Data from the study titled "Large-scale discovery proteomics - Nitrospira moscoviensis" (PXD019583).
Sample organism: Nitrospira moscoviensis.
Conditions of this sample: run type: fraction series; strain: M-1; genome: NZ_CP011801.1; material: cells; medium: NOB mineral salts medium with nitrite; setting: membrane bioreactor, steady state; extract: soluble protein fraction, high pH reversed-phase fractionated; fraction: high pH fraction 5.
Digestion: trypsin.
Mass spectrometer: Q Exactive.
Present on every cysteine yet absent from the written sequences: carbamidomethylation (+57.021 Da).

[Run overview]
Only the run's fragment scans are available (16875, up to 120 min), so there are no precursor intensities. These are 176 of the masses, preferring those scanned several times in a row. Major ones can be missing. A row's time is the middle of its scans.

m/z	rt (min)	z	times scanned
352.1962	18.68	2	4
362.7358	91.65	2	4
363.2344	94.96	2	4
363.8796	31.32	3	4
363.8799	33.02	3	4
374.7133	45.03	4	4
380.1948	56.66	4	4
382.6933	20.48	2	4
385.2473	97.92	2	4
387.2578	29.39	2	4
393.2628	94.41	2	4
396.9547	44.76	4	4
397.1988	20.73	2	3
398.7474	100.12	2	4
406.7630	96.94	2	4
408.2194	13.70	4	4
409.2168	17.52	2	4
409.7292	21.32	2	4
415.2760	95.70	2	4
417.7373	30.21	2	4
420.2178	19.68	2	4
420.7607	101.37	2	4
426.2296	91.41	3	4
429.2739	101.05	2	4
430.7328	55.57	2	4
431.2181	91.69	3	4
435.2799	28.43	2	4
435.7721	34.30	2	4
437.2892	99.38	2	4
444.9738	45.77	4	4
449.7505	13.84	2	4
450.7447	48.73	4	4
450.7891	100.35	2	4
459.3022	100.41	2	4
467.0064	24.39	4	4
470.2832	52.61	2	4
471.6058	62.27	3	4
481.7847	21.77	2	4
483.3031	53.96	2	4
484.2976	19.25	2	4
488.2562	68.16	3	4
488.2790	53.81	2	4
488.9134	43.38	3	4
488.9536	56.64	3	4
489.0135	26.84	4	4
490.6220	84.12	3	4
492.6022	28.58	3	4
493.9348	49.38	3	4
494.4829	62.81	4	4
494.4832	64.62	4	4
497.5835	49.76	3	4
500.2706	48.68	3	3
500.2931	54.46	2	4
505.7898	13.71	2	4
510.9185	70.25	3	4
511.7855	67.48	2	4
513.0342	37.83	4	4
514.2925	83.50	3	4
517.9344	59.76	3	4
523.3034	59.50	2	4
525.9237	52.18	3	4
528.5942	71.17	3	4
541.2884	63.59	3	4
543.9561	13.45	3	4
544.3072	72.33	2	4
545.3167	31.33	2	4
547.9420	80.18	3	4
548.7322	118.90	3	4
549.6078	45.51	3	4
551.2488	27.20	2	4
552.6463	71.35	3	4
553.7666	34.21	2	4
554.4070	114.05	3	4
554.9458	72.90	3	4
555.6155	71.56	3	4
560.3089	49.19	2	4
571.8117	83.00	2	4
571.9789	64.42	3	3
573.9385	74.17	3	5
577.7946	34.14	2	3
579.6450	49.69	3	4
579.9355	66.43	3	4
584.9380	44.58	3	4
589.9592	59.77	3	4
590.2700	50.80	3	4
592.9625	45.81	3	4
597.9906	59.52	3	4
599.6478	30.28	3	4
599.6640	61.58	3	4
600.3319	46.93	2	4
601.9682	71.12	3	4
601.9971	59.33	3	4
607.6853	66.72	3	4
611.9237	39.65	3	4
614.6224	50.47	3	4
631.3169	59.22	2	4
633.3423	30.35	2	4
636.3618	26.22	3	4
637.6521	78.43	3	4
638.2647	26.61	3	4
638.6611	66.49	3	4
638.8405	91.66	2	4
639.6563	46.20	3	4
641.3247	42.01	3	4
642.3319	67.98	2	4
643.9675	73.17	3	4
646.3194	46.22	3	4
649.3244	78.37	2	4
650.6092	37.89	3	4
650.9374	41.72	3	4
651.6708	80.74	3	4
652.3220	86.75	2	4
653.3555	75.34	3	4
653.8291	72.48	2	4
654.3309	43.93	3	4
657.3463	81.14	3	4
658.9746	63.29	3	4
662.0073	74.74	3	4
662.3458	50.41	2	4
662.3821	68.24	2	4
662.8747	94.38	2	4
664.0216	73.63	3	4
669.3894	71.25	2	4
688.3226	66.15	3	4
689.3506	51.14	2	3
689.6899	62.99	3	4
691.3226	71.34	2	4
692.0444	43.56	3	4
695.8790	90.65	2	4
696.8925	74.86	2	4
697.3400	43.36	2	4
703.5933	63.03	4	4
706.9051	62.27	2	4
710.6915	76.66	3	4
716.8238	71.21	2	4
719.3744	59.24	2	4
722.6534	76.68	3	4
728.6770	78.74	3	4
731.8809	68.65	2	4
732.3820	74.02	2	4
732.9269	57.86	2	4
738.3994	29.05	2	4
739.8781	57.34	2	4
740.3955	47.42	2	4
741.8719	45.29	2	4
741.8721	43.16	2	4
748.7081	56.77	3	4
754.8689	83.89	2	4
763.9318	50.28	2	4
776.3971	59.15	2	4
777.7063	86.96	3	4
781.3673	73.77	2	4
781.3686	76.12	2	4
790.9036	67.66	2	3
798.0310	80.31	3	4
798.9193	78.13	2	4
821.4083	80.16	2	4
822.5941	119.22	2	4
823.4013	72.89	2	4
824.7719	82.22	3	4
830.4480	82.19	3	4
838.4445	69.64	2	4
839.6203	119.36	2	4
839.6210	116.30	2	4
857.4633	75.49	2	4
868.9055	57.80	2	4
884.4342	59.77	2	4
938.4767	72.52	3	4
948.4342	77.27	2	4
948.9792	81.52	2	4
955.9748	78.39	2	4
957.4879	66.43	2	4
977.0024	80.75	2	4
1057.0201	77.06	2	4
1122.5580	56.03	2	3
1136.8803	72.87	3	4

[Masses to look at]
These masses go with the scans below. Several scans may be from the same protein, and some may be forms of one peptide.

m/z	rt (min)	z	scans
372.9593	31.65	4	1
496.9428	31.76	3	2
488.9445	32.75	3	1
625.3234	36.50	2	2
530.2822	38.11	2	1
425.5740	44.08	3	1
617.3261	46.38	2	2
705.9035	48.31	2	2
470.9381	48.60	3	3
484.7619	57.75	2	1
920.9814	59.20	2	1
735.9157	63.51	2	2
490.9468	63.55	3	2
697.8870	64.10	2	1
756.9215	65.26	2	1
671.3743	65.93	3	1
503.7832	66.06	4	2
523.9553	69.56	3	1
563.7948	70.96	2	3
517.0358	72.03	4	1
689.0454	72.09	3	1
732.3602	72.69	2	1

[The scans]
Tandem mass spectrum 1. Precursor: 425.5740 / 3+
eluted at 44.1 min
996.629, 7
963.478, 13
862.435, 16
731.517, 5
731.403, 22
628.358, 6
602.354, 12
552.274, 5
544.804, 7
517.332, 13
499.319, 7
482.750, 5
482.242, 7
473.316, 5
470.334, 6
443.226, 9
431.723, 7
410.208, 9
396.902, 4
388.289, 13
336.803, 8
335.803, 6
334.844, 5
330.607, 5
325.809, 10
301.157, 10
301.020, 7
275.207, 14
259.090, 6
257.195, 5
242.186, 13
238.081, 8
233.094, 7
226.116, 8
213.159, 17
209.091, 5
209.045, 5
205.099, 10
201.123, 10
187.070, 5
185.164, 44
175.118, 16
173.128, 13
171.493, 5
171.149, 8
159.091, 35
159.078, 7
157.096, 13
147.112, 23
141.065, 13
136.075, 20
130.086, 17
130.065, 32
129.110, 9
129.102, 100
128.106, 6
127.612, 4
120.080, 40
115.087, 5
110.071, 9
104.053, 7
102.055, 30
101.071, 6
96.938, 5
Top hit: LVVTMEELGRK
How sure: very high, 99%
Matched peaks:
102.055	immonium E
104.053	immonium M
129.102	y1-H2O
130.086	y1-NH3
147.112	y1
185.164	a2
213.159	b2
431.723	y7^2+
473.316	y4
482.242	y8^2+
602.354	y5
731.403	y6
862.435	y7
963.478	y8

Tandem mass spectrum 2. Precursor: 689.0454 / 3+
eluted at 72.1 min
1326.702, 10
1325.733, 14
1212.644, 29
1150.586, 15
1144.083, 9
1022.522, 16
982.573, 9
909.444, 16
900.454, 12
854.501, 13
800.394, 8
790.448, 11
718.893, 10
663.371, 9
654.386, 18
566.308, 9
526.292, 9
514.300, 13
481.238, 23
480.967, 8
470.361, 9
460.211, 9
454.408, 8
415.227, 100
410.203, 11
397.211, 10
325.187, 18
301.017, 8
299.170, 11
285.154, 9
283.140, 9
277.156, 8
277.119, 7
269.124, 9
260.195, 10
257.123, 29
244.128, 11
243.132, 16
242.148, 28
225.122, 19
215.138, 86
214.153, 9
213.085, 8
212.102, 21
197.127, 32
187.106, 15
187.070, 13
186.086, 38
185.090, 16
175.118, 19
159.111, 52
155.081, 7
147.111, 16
Top hit: EIANALQITEQTVKEHIK
How sure: very high, 99%
Matched peaks:
147.111	y1
215.138	a2
225.122	b2-H2O
243.132	b2
257.123	internal-ANA
260.195	y2
299.170	internal-IAN
410.203	b4-H2O
481.238	b5-H2O
526.292	y4
654.386	y5
663.371	y11^2+
718.893	y12-NH3^2+
854.501	y7
1212.644	y10
1325.733	y11

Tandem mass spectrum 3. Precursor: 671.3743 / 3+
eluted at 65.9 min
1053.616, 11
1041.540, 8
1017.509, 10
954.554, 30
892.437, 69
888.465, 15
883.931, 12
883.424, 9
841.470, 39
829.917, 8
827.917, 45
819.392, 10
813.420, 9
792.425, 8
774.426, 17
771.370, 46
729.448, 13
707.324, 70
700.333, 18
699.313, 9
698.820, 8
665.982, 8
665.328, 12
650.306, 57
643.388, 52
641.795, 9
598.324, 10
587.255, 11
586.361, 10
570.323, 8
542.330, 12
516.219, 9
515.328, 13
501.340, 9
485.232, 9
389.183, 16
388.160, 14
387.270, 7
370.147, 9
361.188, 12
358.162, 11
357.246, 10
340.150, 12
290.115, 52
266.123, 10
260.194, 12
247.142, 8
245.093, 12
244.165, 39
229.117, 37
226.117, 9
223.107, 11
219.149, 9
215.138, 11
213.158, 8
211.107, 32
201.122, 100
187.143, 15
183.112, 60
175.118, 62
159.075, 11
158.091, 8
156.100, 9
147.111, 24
Top hit: SYHQAILEVNKLDAAVLK
How sure: high, 90%
Matched peaks:
147.111	y1
223.107	a2
260.194	y2
370.147	b3-H2O
388.160	b3
501.340	y5
516.219	b4
587.255	b5
700.333	b6
729.448	y7
813.420	b7
954.554	y9-NH3
1041.540	b9
1053.616	y10-NH3
Likely also present: TGMVLGLEGGALPK (2+, m/z 671.87): b2 159.075, y2 244.165, b3 290.115, y3 357.246, b4 389.183, y6 542.330, y9 841.470

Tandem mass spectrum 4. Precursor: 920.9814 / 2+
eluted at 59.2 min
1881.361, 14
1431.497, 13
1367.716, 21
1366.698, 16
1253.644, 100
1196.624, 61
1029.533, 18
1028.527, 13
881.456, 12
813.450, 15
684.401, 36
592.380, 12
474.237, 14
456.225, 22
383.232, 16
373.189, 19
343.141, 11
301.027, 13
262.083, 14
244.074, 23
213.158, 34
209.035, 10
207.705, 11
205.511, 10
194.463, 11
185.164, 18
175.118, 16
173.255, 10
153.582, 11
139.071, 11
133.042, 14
Top hit: IVCTIGPASQEPAVLER isolated at M+1
How sure: very high, 99%
Matched peaks:
133.042	immonium C(cam)
175.118	y1
185.164	a2
213.158	b2
244.074	internal-CT-H2O
262.083	internal-CT
373.189	b3
456.225	b4-H2O
474.237	b4
684.401	y6
813.450	y7
881.456	b9-H2O
1028.527	y9
1029.533	y9 isotope
1196.624	y11

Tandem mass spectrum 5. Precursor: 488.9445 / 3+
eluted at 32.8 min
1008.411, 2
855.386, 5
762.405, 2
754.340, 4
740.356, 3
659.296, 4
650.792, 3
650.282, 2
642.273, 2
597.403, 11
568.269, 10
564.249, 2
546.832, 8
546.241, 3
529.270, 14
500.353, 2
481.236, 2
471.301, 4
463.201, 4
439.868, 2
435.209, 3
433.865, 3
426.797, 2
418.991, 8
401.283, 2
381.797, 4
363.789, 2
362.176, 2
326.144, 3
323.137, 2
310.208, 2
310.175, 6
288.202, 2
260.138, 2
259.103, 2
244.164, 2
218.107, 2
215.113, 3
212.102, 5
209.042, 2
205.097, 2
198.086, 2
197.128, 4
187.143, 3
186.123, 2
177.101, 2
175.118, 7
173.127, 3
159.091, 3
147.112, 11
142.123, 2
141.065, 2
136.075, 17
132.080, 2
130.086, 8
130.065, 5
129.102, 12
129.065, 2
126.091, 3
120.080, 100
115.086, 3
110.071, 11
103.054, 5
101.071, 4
Top hit: RVTGDPNQPVLLR
How sure: very high, 99%
Matched peaks:
101.071	immonium Q
120.080	b2-NH3^2+
175.118	y1
197.128	internal-PV
212.102	internal-PN
288.202	y2
310.208	internal-PVL
362.176	b7-NH3^2+
401.283	y3
500.353	y4
529.270	b5
597.403	y5
740.356	b7

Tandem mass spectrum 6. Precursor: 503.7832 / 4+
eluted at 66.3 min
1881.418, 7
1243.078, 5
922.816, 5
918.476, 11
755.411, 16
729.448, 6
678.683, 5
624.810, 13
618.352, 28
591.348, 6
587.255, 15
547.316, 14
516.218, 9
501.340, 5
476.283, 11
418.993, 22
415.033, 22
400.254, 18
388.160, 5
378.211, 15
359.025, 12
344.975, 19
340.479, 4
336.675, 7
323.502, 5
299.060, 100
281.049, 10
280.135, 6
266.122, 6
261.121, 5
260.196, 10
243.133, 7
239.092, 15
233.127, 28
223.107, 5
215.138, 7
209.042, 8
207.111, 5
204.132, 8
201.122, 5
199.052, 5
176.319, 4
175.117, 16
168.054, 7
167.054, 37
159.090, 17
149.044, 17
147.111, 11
Same neutral mass as scan 3, at another charge and at about the same time. Recurring here: that scan's b3, b4, b5, y1, y2, y5 and y7.
Top hit: SYHQAILEVNKLDAAVLK
How sure: high, 90%
Matched peaks:
147.111	y1
223.107	a2
260.196	y2
388.160	b3
501.340	y5
516.218	b4
587.255	b5
591.348	y11-H2O^2+
729.448	y7

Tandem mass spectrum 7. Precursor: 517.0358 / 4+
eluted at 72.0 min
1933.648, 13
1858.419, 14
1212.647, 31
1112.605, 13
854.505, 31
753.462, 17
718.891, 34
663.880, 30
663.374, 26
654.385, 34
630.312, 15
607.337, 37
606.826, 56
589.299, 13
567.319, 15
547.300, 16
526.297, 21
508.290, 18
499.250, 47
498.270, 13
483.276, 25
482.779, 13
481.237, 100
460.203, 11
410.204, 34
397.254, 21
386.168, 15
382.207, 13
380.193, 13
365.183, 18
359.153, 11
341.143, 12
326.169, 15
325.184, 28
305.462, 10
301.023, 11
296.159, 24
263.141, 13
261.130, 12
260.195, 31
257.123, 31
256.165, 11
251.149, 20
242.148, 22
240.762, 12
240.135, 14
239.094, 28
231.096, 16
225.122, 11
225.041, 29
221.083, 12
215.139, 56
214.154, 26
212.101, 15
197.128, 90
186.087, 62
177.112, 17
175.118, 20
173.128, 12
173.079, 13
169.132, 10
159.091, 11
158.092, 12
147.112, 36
The same neutral mass as scan 2, at another charge and at about the same time. Recurring here: scan 2's y1, y2, y4, y5, y7, y10 and y11^2+.
Top hit: EIANALQITEQTVKEHIK
How sure: very high, 99%
Matched peaks:
147.112	y1
158.092	internal-AN-CO
186.087	internal-AN
214.154	internal-LQ-CO
215.139	a2
225.122	b2-H2O
231.096	internal-TE
242.148	internal-LQ
251.149	internal-HI
257.123	internal-ANA
260.195	y2
296.159	b3-H2O
341.143	internal-TEQ-H2O
359.153	internal-TEQ
380.193	internal-EHI
397.254	y3
410.204	b4-H2O
460.203	internal-TEQT
481.237	b5-H2O
482.779	y8-H2O^2+
483.276	y8-NH3^2+
499.250	b5
508.290	y4-H2O
526.297	y4
547.300	y9-H2O^2+
606.826	y10^2+
654.385	y5
663.374	y11^2+
663.880	y11^2+ isotope
718.891	y12-NH3^2+
753.462	y6
854.505	y7
1212.647	y10

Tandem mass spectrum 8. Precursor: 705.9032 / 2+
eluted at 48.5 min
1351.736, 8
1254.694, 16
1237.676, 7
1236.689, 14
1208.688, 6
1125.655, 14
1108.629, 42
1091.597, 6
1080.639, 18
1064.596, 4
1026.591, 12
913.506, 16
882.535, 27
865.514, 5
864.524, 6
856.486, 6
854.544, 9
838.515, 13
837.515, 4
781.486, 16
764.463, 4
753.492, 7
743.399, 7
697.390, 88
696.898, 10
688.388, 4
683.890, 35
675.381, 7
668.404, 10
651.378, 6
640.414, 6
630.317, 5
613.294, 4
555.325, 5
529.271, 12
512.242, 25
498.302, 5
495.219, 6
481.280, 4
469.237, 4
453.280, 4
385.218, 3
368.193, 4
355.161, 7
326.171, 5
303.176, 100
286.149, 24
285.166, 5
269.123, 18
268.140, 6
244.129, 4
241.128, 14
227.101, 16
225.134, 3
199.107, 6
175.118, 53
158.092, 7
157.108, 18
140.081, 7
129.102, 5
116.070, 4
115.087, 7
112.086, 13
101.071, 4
Top hit: REVLGLLTPEQR
How sure: very high, 99%
Matched peaks:
101.071	immonium Q
112.086	immonium R-NH3
157.108	y1-H2O
158.092	y1-NH3
175.118	y1
199.107	internal-TP
227.101	internal-PE
268.140	b2-H2O
269.123	b2-NH3
285.166	y2-H2O
286.149	b2
303.176	y2
355.161	internal-PEQ
368.193	b3-NH3
385.218	b3
498.302	b4
512.242	y4-NH3
529.271	y4
555.325	b5
613.294	y5-NH3
630.317	y5
640.414	a6
651.378	b6-NH3
668.404	b6
696.898	precursor-H2O^2+
697.390	precursor-NH3^2+
743.399	y6
753.492	a7
764.463	b7-NH3
781.486	b7
854.544	a8
856.486	y7
864.524	b8-H2O
865.514	b8-NH3
882.535	b8
913.506	y8
1026.591	y9
1080.639	a10
1091.597	b10-NH3
1108.629	b10
1125.655	y10
1208.688	a11
1236.689	b11
1237.676	y11-NH3
1254.694	y11

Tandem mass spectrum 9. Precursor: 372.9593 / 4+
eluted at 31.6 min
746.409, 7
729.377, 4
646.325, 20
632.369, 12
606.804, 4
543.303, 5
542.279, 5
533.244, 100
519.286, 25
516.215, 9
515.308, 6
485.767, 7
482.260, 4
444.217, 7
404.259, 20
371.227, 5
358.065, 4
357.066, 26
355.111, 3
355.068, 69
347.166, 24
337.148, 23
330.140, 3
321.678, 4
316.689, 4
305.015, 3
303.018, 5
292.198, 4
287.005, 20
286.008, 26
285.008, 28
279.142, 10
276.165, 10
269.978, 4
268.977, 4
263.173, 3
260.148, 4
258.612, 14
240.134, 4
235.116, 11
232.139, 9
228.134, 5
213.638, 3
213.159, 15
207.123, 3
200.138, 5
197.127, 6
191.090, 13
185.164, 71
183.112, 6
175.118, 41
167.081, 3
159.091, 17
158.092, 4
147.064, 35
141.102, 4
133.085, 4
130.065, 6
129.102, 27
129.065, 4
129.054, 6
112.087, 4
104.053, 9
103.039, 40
Top hit: LKEMQLNLDKTR
How sure: very high, 99%
Matched peaks:
104.053	immonium M
112.087	immonium R-NH3
158.092	y1-NH3
175.118	y1
260.148	y4^2+
276.165	y2
316.689	y5^2+
371.227	b3
404.259	y3
485.767	b8^2+
519.286	y4
632.369	y5
746.409	y6

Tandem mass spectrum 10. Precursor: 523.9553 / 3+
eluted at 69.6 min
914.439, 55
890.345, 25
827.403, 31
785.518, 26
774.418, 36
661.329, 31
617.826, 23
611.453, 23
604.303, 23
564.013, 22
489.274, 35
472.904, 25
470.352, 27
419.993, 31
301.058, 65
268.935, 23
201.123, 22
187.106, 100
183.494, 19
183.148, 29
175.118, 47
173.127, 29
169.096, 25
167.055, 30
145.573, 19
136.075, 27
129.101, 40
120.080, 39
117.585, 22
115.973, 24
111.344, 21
Top hit: GSVQTILPLGDGSGLR
How sure: high, 90%
Matched peaks:
175.118	y1
489.274	y5
604.303	y6
661.329	y7
774.418	y8

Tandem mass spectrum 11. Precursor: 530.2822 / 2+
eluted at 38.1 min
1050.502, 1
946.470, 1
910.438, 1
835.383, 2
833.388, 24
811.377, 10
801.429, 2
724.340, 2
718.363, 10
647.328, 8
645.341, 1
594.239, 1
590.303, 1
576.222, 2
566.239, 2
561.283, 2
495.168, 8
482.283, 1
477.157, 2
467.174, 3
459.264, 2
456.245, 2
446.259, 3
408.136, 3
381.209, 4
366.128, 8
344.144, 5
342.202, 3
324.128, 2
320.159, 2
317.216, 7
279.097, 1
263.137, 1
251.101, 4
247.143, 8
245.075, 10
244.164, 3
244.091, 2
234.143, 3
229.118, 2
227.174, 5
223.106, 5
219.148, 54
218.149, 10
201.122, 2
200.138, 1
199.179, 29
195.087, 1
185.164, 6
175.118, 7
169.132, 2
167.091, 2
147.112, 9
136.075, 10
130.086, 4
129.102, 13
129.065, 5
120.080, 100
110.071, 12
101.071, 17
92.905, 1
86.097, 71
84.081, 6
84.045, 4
Top hit: LIDAGMNVAR
How sure: very high, 99%
Matched peaks:
86.097	immonium L/I
175.118	y1
199.179	a2
227.174	b2
244.091	internal-DAG
342.202	b3
459.264	y4
590.303	y5
647.328	y6
718.363	y7
833.388	y8
946.470	y9

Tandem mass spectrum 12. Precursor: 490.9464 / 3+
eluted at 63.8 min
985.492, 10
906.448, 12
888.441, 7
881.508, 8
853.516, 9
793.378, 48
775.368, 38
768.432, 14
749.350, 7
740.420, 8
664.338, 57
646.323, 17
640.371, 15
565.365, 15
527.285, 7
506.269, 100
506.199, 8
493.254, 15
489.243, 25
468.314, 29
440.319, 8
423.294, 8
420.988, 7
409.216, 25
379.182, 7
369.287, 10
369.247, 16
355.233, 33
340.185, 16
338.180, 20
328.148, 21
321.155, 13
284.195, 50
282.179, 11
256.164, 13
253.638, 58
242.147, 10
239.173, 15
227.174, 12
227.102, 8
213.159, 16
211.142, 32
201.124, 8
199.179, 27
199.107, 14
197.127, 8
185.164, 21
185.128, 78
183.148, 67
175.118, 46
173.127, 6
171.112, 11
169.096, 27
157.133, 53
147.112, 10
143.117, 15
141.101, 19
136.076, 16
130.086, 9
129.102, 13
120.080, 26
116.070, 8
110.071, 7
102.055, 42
Top hit: LAVIAPIEGTPAYR
How sure: very high, 99%
Matched peaks:
102.055	immonium E
136.076	immonium Y
141.101	internal-AP-CO
143.117	internal-AV-CO
157.133	a2
169.096	internal-AP
171.112	internal-AV
175.118	y1
183.148	internal-PI-CO
185.128	b2
185.164	internal-VI-CO
199.107	internal-TP
211.142	internal-PI
213.159	internal-VI
253.638	y4^2+
282.179	internal-IAP
284.195	b3
321.155	y2-NH3
338.180	y2
340.185	internal-PIE
355.233	internal-AVIA
409.216	y3
440.319	a5
468.314	b5
489.243	y4-NH3
493.254	y9-H2O^2+
506.269	y4
565.365	b6
646.323	y6-H2O
664.338	y6
775.368	y7-H2O
793.378	y7

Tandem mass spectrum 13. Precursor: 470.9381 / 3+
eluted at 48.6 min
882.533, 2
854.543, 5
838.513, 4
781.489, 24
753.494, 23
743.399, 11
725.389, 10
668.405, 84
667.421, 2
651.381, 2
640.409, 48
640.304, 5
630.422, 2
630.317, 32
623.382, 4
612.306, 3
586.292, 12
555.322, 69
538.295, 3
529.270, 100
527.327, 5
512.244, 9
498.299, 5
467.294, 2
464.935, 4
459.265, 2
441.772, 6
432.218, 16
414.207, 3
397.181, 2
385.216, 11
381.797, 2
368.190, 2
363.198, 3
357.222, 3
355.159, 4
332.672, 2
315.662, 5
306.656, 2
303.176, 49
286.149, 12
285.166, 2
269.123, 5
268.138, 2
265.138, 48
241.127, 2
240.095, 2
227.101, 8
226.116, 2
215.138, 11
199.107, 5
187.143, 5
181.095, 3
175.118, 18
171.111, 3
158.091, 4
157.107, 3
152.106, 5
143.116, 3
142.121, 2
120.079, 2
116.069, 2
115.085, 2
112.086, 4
The same neutral mass as scan 8, at another charge and at about the same time. The peaks in common include that scan's b6, b7, b8, y1, y2, y4, y5 and y6.
Top hit: REVLGLLTPEQR
How sure: very high, 99%
Matched peaks:
112.086	immonium R-NH3
143.116	internal-LG-CO
157.107	y1-H2O
158.091	y1-NH3
171.111	internal-LG
175.118	y1
181.095	internal-TP-H2O
187.143	internal-LT-CO
199.107	internal-TP
215.138	internal-LT
227.101	internal-PE
265.138	y4^2+
268.138	b2-H2O
269.123	b2-NH3
285.166	y2-H2O
286.149	b2
303.176	y2
306.656	y5-H2O^2+
315.662	y5^2+
355.159	internal-PEQ
357.222	a3
363.198	y6-H2O^2+
368.190	b3-NH3
385.216	b3
414.207	y3-H2O
432.218	y3
441.772	b8^2+
464.935	precursor-H2O^3+
498.299	b4
512.244	y4-NH3
527.327	a5
529.270	y4
538.295	b5-NH3
555.322	b5
612.306	y5-H2O
630.317	y5
640.409	a6
651.381	b6-NH3
668.405	b6
725.389	y6-H2O
743.399	y6
753.494	a7
781.489	b7
854.543	a8
882.533	b8

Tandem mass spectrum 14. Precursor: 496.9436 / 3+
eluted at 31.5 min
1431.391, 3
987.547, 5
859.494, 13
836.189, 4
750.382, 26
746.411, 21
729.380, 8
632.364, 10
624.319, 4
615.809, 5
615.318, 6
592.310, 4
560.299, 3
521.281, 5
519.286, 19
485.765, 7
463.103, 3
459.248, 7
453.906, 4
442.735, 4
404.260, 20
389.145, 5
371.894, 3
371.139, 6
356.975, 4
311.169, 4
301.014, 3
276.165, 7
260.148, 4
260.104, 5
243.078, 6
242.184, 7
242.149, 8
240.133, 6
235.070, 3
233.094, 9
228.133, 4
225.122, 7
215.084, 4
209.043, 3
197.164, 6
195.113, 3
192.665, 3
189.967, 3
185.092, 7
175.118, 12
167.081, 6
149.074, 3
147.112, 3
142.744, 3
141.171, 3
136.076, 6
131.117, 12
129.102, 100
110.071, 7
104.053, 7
Same neutral mass as scan 9, at another charge and at about the same time. The peaks in common include that scan's b8^2+, y1, y2, y3, y4, y4^2+, y5 and y6.
Top hit: LKEMQLNLDKTR
How sure: very high, 98%
Matched peaks:
104.053	immonium M
175.118	y1
242.184	b2
260.148	y4^2+
276.165	y2
371.139	internal-EMQ-H2O
389.145	internal-EMQ
404.260	y3
459.248	y11^3+
485.765	b8^2+
519.286	y4
615.318	y10-H2O^2+
615.809	y10-NH3^2+
624.319	y10^2+
632.364	y5
729.380	y6-NH3
746.411	y6
859.494	y7
987.547	y8

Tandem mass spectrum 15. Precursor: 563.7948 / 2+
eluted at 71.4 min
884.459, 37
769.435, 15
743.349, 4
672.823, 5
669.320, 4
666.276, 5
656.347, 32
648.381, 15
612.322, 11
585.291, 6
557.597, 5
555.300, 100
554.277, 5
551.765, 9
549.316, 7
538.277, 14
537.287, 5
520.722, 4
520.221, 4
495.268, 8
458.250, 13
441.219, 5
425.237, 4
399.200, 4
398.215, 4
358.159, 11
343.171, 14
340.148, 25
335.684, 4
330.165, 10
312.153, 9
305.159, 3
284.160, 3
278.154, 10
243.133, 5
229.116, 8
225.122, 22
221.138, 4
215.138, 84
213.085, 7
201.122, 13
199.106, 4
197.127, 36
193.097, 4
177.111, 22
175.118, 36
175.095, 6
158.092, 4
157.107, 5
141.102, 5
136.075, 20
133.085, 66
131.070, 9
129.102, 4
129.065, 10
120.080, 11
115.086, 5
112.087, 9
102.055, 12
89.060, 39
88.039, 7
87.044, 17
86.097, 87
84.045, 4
Top hit: EIDLTPPWR
How sure: very high, 99%
Matched peaks:
84.045	immonium E-H2O
86.097	immonium L/I
88.039	immonium D
102.055	a1
112.087	immonium R-NH3
157.107	y1-H2O
158.092	y1-NH3
175.118	y1
199.106	internal-TP
201.122	internal-ID-CO
215.138	a2
225.122	b2-H2O
229.116	internal-ID
243.133	b2
278.154	y4^2+
330.165	a3
340.148	b3-H2O
358.159	b3
441.219	y3-NH3
458.250	y3
537.287	y4-H2O
538.277	y4-NH3
554.277	b5-H2O
555.300	y4
656.347	y5
769.435	y6
884.459	y7

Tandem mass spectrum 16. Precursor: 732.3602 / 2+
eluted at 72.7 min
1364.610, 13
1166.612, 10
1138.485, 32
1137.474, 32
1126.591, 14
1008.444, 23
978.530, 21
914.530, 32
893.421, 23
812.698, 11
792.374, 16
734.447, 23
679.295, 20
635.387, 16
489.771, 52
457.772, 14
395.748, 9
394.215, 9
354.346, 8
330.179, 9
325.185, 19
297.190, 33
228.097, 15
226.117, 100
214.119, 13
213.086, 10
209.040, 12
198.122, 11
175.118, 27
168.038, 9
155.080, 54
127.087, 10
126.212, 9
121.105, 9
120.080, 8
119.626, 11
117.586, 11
Top hit: DGTPDPM(ox)VFTLVR
How sure: high, 90%
Matched peaks:
120.080	immonium F
175.118	y1
457.772	y8-CH4SO^2+
489.771	y8^2+
635.387	y5
734.447	y6
978.530	y8

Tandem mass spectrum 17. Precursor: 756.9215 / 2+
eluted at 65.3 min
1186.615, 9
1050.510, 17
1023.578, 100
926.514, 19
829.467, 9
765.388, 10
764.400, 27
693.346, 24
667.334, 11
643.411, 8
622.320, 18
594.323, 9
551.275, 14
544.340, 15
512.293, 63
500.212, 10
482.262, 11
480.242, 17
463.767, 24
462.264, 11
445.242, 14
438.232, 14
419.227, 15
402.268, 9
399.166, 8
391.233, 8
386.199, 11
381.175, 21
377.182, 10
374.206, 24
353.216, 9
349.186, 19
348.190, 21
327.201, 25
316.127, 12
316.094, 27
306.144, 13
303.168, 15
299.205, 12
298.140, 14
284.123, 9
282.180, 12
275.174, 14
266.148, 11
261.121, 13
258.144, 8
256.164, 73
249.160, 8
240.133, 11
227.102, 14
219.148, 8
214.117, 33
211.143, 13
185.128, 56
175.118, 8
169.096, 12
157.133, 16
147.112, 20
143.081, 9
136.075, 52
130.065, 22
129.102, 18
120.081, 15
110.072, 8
Top hit: LAAAYPPADVAAAALK
How sure: very high, 99%
Matched peaks:
129.102	y1-H2O
136.075	immonium Y
143.081	internal-AA
147.112	y1
157.133	a2
169.096	internal-PA
185.128	b2
214.117	internal-AAA
256.164	b3
261.121	internal-YP
266.148	internal-PPA
284.123	internal-PAD
299.205	a4
306.144	internal-AAY
327.201	b4
377.182	internal-AAAY
381.175	internal-PPAD
402.268	y4
463.767	y10^2+
480.242	internal-PPADV
512.293	y11^2+
544.340	y6
643.411	y7
829.467	y9
1023.578	y11

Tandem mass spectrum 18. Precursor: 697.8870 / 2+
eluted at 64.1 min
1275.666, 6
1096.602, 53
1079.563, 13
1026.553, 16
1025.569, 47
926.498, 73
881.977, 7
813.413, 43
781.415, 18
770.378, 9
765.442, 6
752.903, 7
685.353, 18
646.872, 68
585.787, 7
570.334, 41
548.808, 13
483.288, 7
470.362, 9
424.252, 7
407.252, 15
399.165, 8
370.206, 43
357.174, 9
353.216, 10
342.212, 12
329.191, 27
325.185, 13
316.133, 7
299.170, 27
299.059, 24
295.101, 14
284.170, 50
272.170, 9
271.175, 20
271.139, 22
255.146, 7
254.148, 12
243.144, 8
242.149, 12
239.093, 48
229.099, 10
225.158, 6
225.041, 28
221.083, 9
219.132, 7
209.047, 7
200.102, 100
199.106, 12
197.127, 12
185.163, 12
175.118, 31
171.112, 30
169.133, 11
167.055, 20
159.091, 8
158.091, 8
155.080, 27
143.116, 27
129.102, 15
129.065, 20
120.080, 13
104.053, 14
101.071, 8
Top hit: GAAVAVLQDLQGPR
How sure: very high, 99%
Matched peaks:
101.071	a2
129.065	b2
143.116	internal-AV-CO
155.080	internal-GP
158.091	y1-NH3
171.112	internal-AV
175.118	y1
200.102	b3
242.149	internal-LQ
255.146	y2-NH3
271.175	a4
272.170	y2
299.170	b4
329.191	y3
342.212	a5
357.174	internal-LQD
370.206	b5
548.808	y10^2+
570.334	y5
685.353	y6
813.413	y7
926.498	y8
1025.569	y9
1096.602	y10

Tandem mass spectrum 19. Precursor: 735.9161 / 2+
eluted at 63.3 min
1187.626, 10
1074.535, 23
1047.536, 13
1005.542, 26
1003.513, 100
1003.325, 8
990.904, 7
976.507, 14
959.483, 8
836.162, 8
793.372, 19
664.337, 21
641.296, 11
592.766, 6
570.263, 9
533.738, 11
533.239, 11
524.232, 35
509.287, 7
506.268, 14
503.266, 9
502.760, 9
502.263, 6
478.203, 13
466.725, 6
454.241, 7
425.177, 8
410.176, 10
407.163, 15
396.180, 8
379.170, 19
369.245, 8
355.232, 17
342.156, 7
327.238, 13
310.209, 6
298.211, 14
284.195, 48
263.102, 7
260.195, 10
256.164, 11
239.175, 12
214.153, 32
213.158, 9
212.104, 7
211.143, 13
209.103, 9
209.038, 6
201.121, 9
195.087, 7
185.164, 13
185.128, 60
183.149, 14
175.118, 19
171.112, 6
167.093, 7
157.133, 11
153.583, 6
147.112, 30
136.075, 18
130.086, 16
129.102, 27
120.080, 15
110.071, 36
Same neutral mass as scan 12, at another charge and at about the same time. Shared peaks include scan 12's b2, b3, y1, y4, y6 and y7.
Top hit: LAVIAPIEGTPAYR
How sure: very high, 99%
Matched peaks:
136.075	immonium Y
157.133	a2
175.118	y1
185.128	b2
284.195	b3
355.232	internal-AVIA
502.263	y9^2+
506.268	y4
664.337	y6
793.372	y7
1003.513	y9
1074.535	y10
1187.626	y11

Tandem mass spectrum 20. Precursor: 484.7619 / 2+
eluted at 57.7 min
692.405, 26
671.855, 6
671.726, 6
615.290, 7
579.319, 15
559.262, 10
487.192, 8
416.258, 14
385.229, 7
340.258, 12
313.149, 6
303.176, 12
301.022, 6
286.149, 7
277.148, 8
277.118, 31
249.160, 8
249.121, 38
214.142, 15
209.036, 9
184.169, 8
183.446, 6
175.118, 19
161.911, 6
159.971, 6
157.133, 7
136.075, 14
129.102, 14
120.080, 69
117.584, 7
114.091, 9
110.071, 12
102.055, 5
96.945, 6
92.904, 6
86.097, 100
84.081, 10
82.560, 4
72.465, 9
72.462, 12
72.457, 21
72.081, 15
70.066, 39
Top hit: FELYIAGR
How sure: very high, 99%
Matched peaks:
86.097	immonium L/I
102.055	immonium E
120.080	immonium F
136.075	immonium Y
175.118	y1
249.121	a2
277.118	b2
286.149	y3-NH3
303.176	y3
416.258	y4
579.319	y5
692.405	y6

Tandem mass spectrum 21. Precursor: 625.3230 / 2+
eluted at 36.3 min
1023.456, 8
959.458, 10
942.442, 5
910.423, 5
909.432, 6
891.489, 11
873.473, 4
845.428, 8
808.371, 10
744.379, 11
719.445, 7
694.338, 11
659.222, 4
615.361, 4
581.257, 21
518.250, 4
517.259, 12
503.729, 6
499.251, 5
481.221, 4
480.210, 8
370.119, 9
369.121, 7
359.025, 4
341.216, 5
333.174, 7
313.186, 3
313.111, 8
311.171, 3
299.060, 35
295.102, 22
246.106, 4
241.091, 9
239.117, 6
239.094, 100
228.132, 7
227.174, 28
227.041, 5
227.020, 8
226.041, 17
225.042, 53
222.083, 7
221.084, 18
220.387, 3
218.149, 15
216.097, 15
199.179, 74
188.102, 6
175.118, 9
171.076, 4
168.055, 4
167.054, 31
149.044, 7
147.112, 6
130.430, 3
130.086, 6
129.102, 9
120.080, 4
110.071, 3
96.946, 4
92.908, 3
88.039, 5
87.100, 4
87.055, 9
Top hit: LLNTNITM(ox)DAK
How sure: very high, 99%
Matched peaks:
87.055	immonium N
88.039	immonium D
129.102	y1-H2O
130.086	y1-NH3
147.112	y1
199.179	a2
218.149	y2
227.174	b2
333.174	y3
341.216	b3
480.210	y4
503.729	y9-NH3^2+
517.259	y5-CH4SO
581.257	y5
694.338	y6
744.379	y7-CH4SO
845.428	y8-CH4SO
909.432	y8

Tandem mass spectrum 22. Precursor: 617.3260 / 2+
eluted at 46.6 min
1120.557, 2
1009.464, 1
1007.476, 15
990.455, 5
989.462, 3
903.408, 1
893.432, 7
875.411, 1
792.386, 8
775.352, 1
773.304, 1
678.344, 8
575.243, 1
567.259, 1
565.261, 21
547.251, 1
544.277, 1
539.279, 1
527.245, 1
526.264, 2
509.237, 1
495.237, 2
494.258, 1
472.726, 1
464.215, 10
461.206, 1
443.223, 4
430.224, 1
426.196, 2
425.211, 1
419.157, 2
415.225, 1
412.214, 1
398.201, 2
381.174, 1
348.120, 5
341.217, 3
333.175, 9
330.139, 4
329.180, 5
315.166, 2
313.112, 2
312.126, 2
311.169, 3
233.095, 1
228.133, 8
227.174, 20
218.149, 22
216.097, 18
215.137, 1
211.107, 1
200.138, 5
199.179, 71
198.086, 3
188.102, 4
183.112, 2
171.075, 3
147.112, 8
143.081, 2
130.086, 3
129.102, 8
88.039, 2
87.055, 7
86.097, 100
Compared with scan 21, this peptide measures about 15.99 Da lighter. Shared peaks include scan 21's b2, b3, y1, y2 and y3. Shifted by that mass: scan 21's y4 to 464.215, y5 to 565.261, y6 to 678.344, y8 to 893.432.
Top hit: LLNTNITMDAK
How sure: very high, 99%
Matched peaks:
86.097	immonium L/I
87.055	immonium N
88.039	immonium D
129.102	y1-H2O
130.086	y1-NH3
147.112	y1
188.102	internal-NT-CO
198.086	internal-NT-H2O
199.179	a2
200.138	y2-H2O
215.137	internal-IT
216.097	internal-NT
218.149	y2
227.174	b2
228.133	internal-LN
233.095	internal-TM
311.169	internal-LNT-H2O
312.126	internal-NTN-H2O
315.166	y3-H2O
329.180	internal-LNT
330.139	internal-NTN
333.175	y3
341.217	b3
348.120	internal-TMD
419.157	internal-TMDA
430.224	internal-TNIT
443.223	internal-LNTN
461.206	internal-ITMD
464.215	y4
495.237	y9-H2O^2+
539.279	b5-NH3
547.251	y5-H2O
565.261	y5
678.344	y6
792.386	y7
893.432	y8
989.462	y9-H2O
990.455	y9-NH3
1007.476	y9
1120.557	y10

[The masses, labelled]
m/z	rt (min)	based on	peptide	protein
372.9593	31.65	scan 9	LKEMQLNLDKTR	Periplasmic heavy metal sensor (A0A0K2GH25)
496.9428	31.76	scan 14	LKEMQLNLDKTR	Periplasmic heavy metal sensor (A0A0K2GH25)
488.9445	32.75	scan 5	RVTGDPNQPVLLR	HTH luxR-type domain-containing protein (A0A0K2GFT1)
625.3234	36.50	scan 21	LLNTNITM(ox)DAK	osmC
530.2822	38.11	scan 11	LIDAGMNVAR	pyk
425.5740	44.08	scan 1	LVVTMEELGRK	HTH luxR-type domain-containing protein (A0A0K2GFT1)
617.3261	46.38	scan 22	LLNTNITMDAK	osmC
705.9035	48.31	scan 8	REVLGLLTPEQR	Periplasmic heavy metal sensor (A0A0K2GH25)
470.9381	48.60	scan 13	REVLGLLTPEQR	Periplasmic heavy metal sensor (A0A0K2GH25)
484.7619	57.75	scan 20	FELYIAGR	lysU
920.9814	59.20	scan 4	IVCTIGPASQEPAVLER isolated at M+1	pyk
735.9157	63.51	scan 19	LAVIAPIEGTPAYR	ctpA
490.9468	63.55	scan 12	LAVIAPIEGTPAYR	ctpA
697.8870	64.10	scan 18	GAAVAVLQDLQGPR	pyk
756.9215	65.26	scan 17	LAAAYPPADVAAAALK	deaD
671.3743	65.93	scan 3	SYHQAILEVNKLDAAVLK	lysU
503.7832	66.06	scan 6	SYHQAILEVNKLDAAVLK	lysU
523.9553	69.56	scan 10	GSVQTILPLGDGSGLR	ctpA
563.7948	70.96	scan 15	EIDLTPPWR	lysU
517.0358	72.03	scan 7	EIANALQITEQTVKEHIK	HTH luxR-type domain-containing protein (A0A0K2GFT1)
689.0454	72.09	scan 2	EIANALQITEQTVKEHIK	HTH luxR-type domain-containing protein (A0A0K2GFT1)
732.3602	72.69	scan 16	DGTPDPM(ox)VFTLVR	ctpA

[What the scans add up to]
- Scans 1, 2, 5 and 7: 3 peptides of HTH luxR-type domain-containing protein (NITMOv2_3419, A0A0K2GFT1). These scans cover residues 94-106, 121-131 and 164-181 of its 202 residues.
- Scans 3, 6, 15 and 20: 3 peptides of Lysine--tRNA ligase (lysU, A0A0K2GCL3). These scans cover residues 306-314, 317-334 and 402-409 of its 494 residues.
- Scans 4, 11 and 18: 3 peptides of Pyruvate kinase (pyk, A0A0K2GJ54). These scans cover residues 20-46 and 72-85 of its 496 residues.
- Scans 8, 9, 13 and 14: 2 peptides of Periplasmic heavy metal sensor (NITMOv2_3763, A0A0K2GH25). These scans cover residues 82-93 and 144-155 of its 210 residues.
- Scans 10, 12, 16 and 19: 3 peptides of Carboxy-terminal-processing protease (ctpA, A0A0K2GG72). These scans cover residues 115-128, 172-184 and 322-337 of its 442 residues.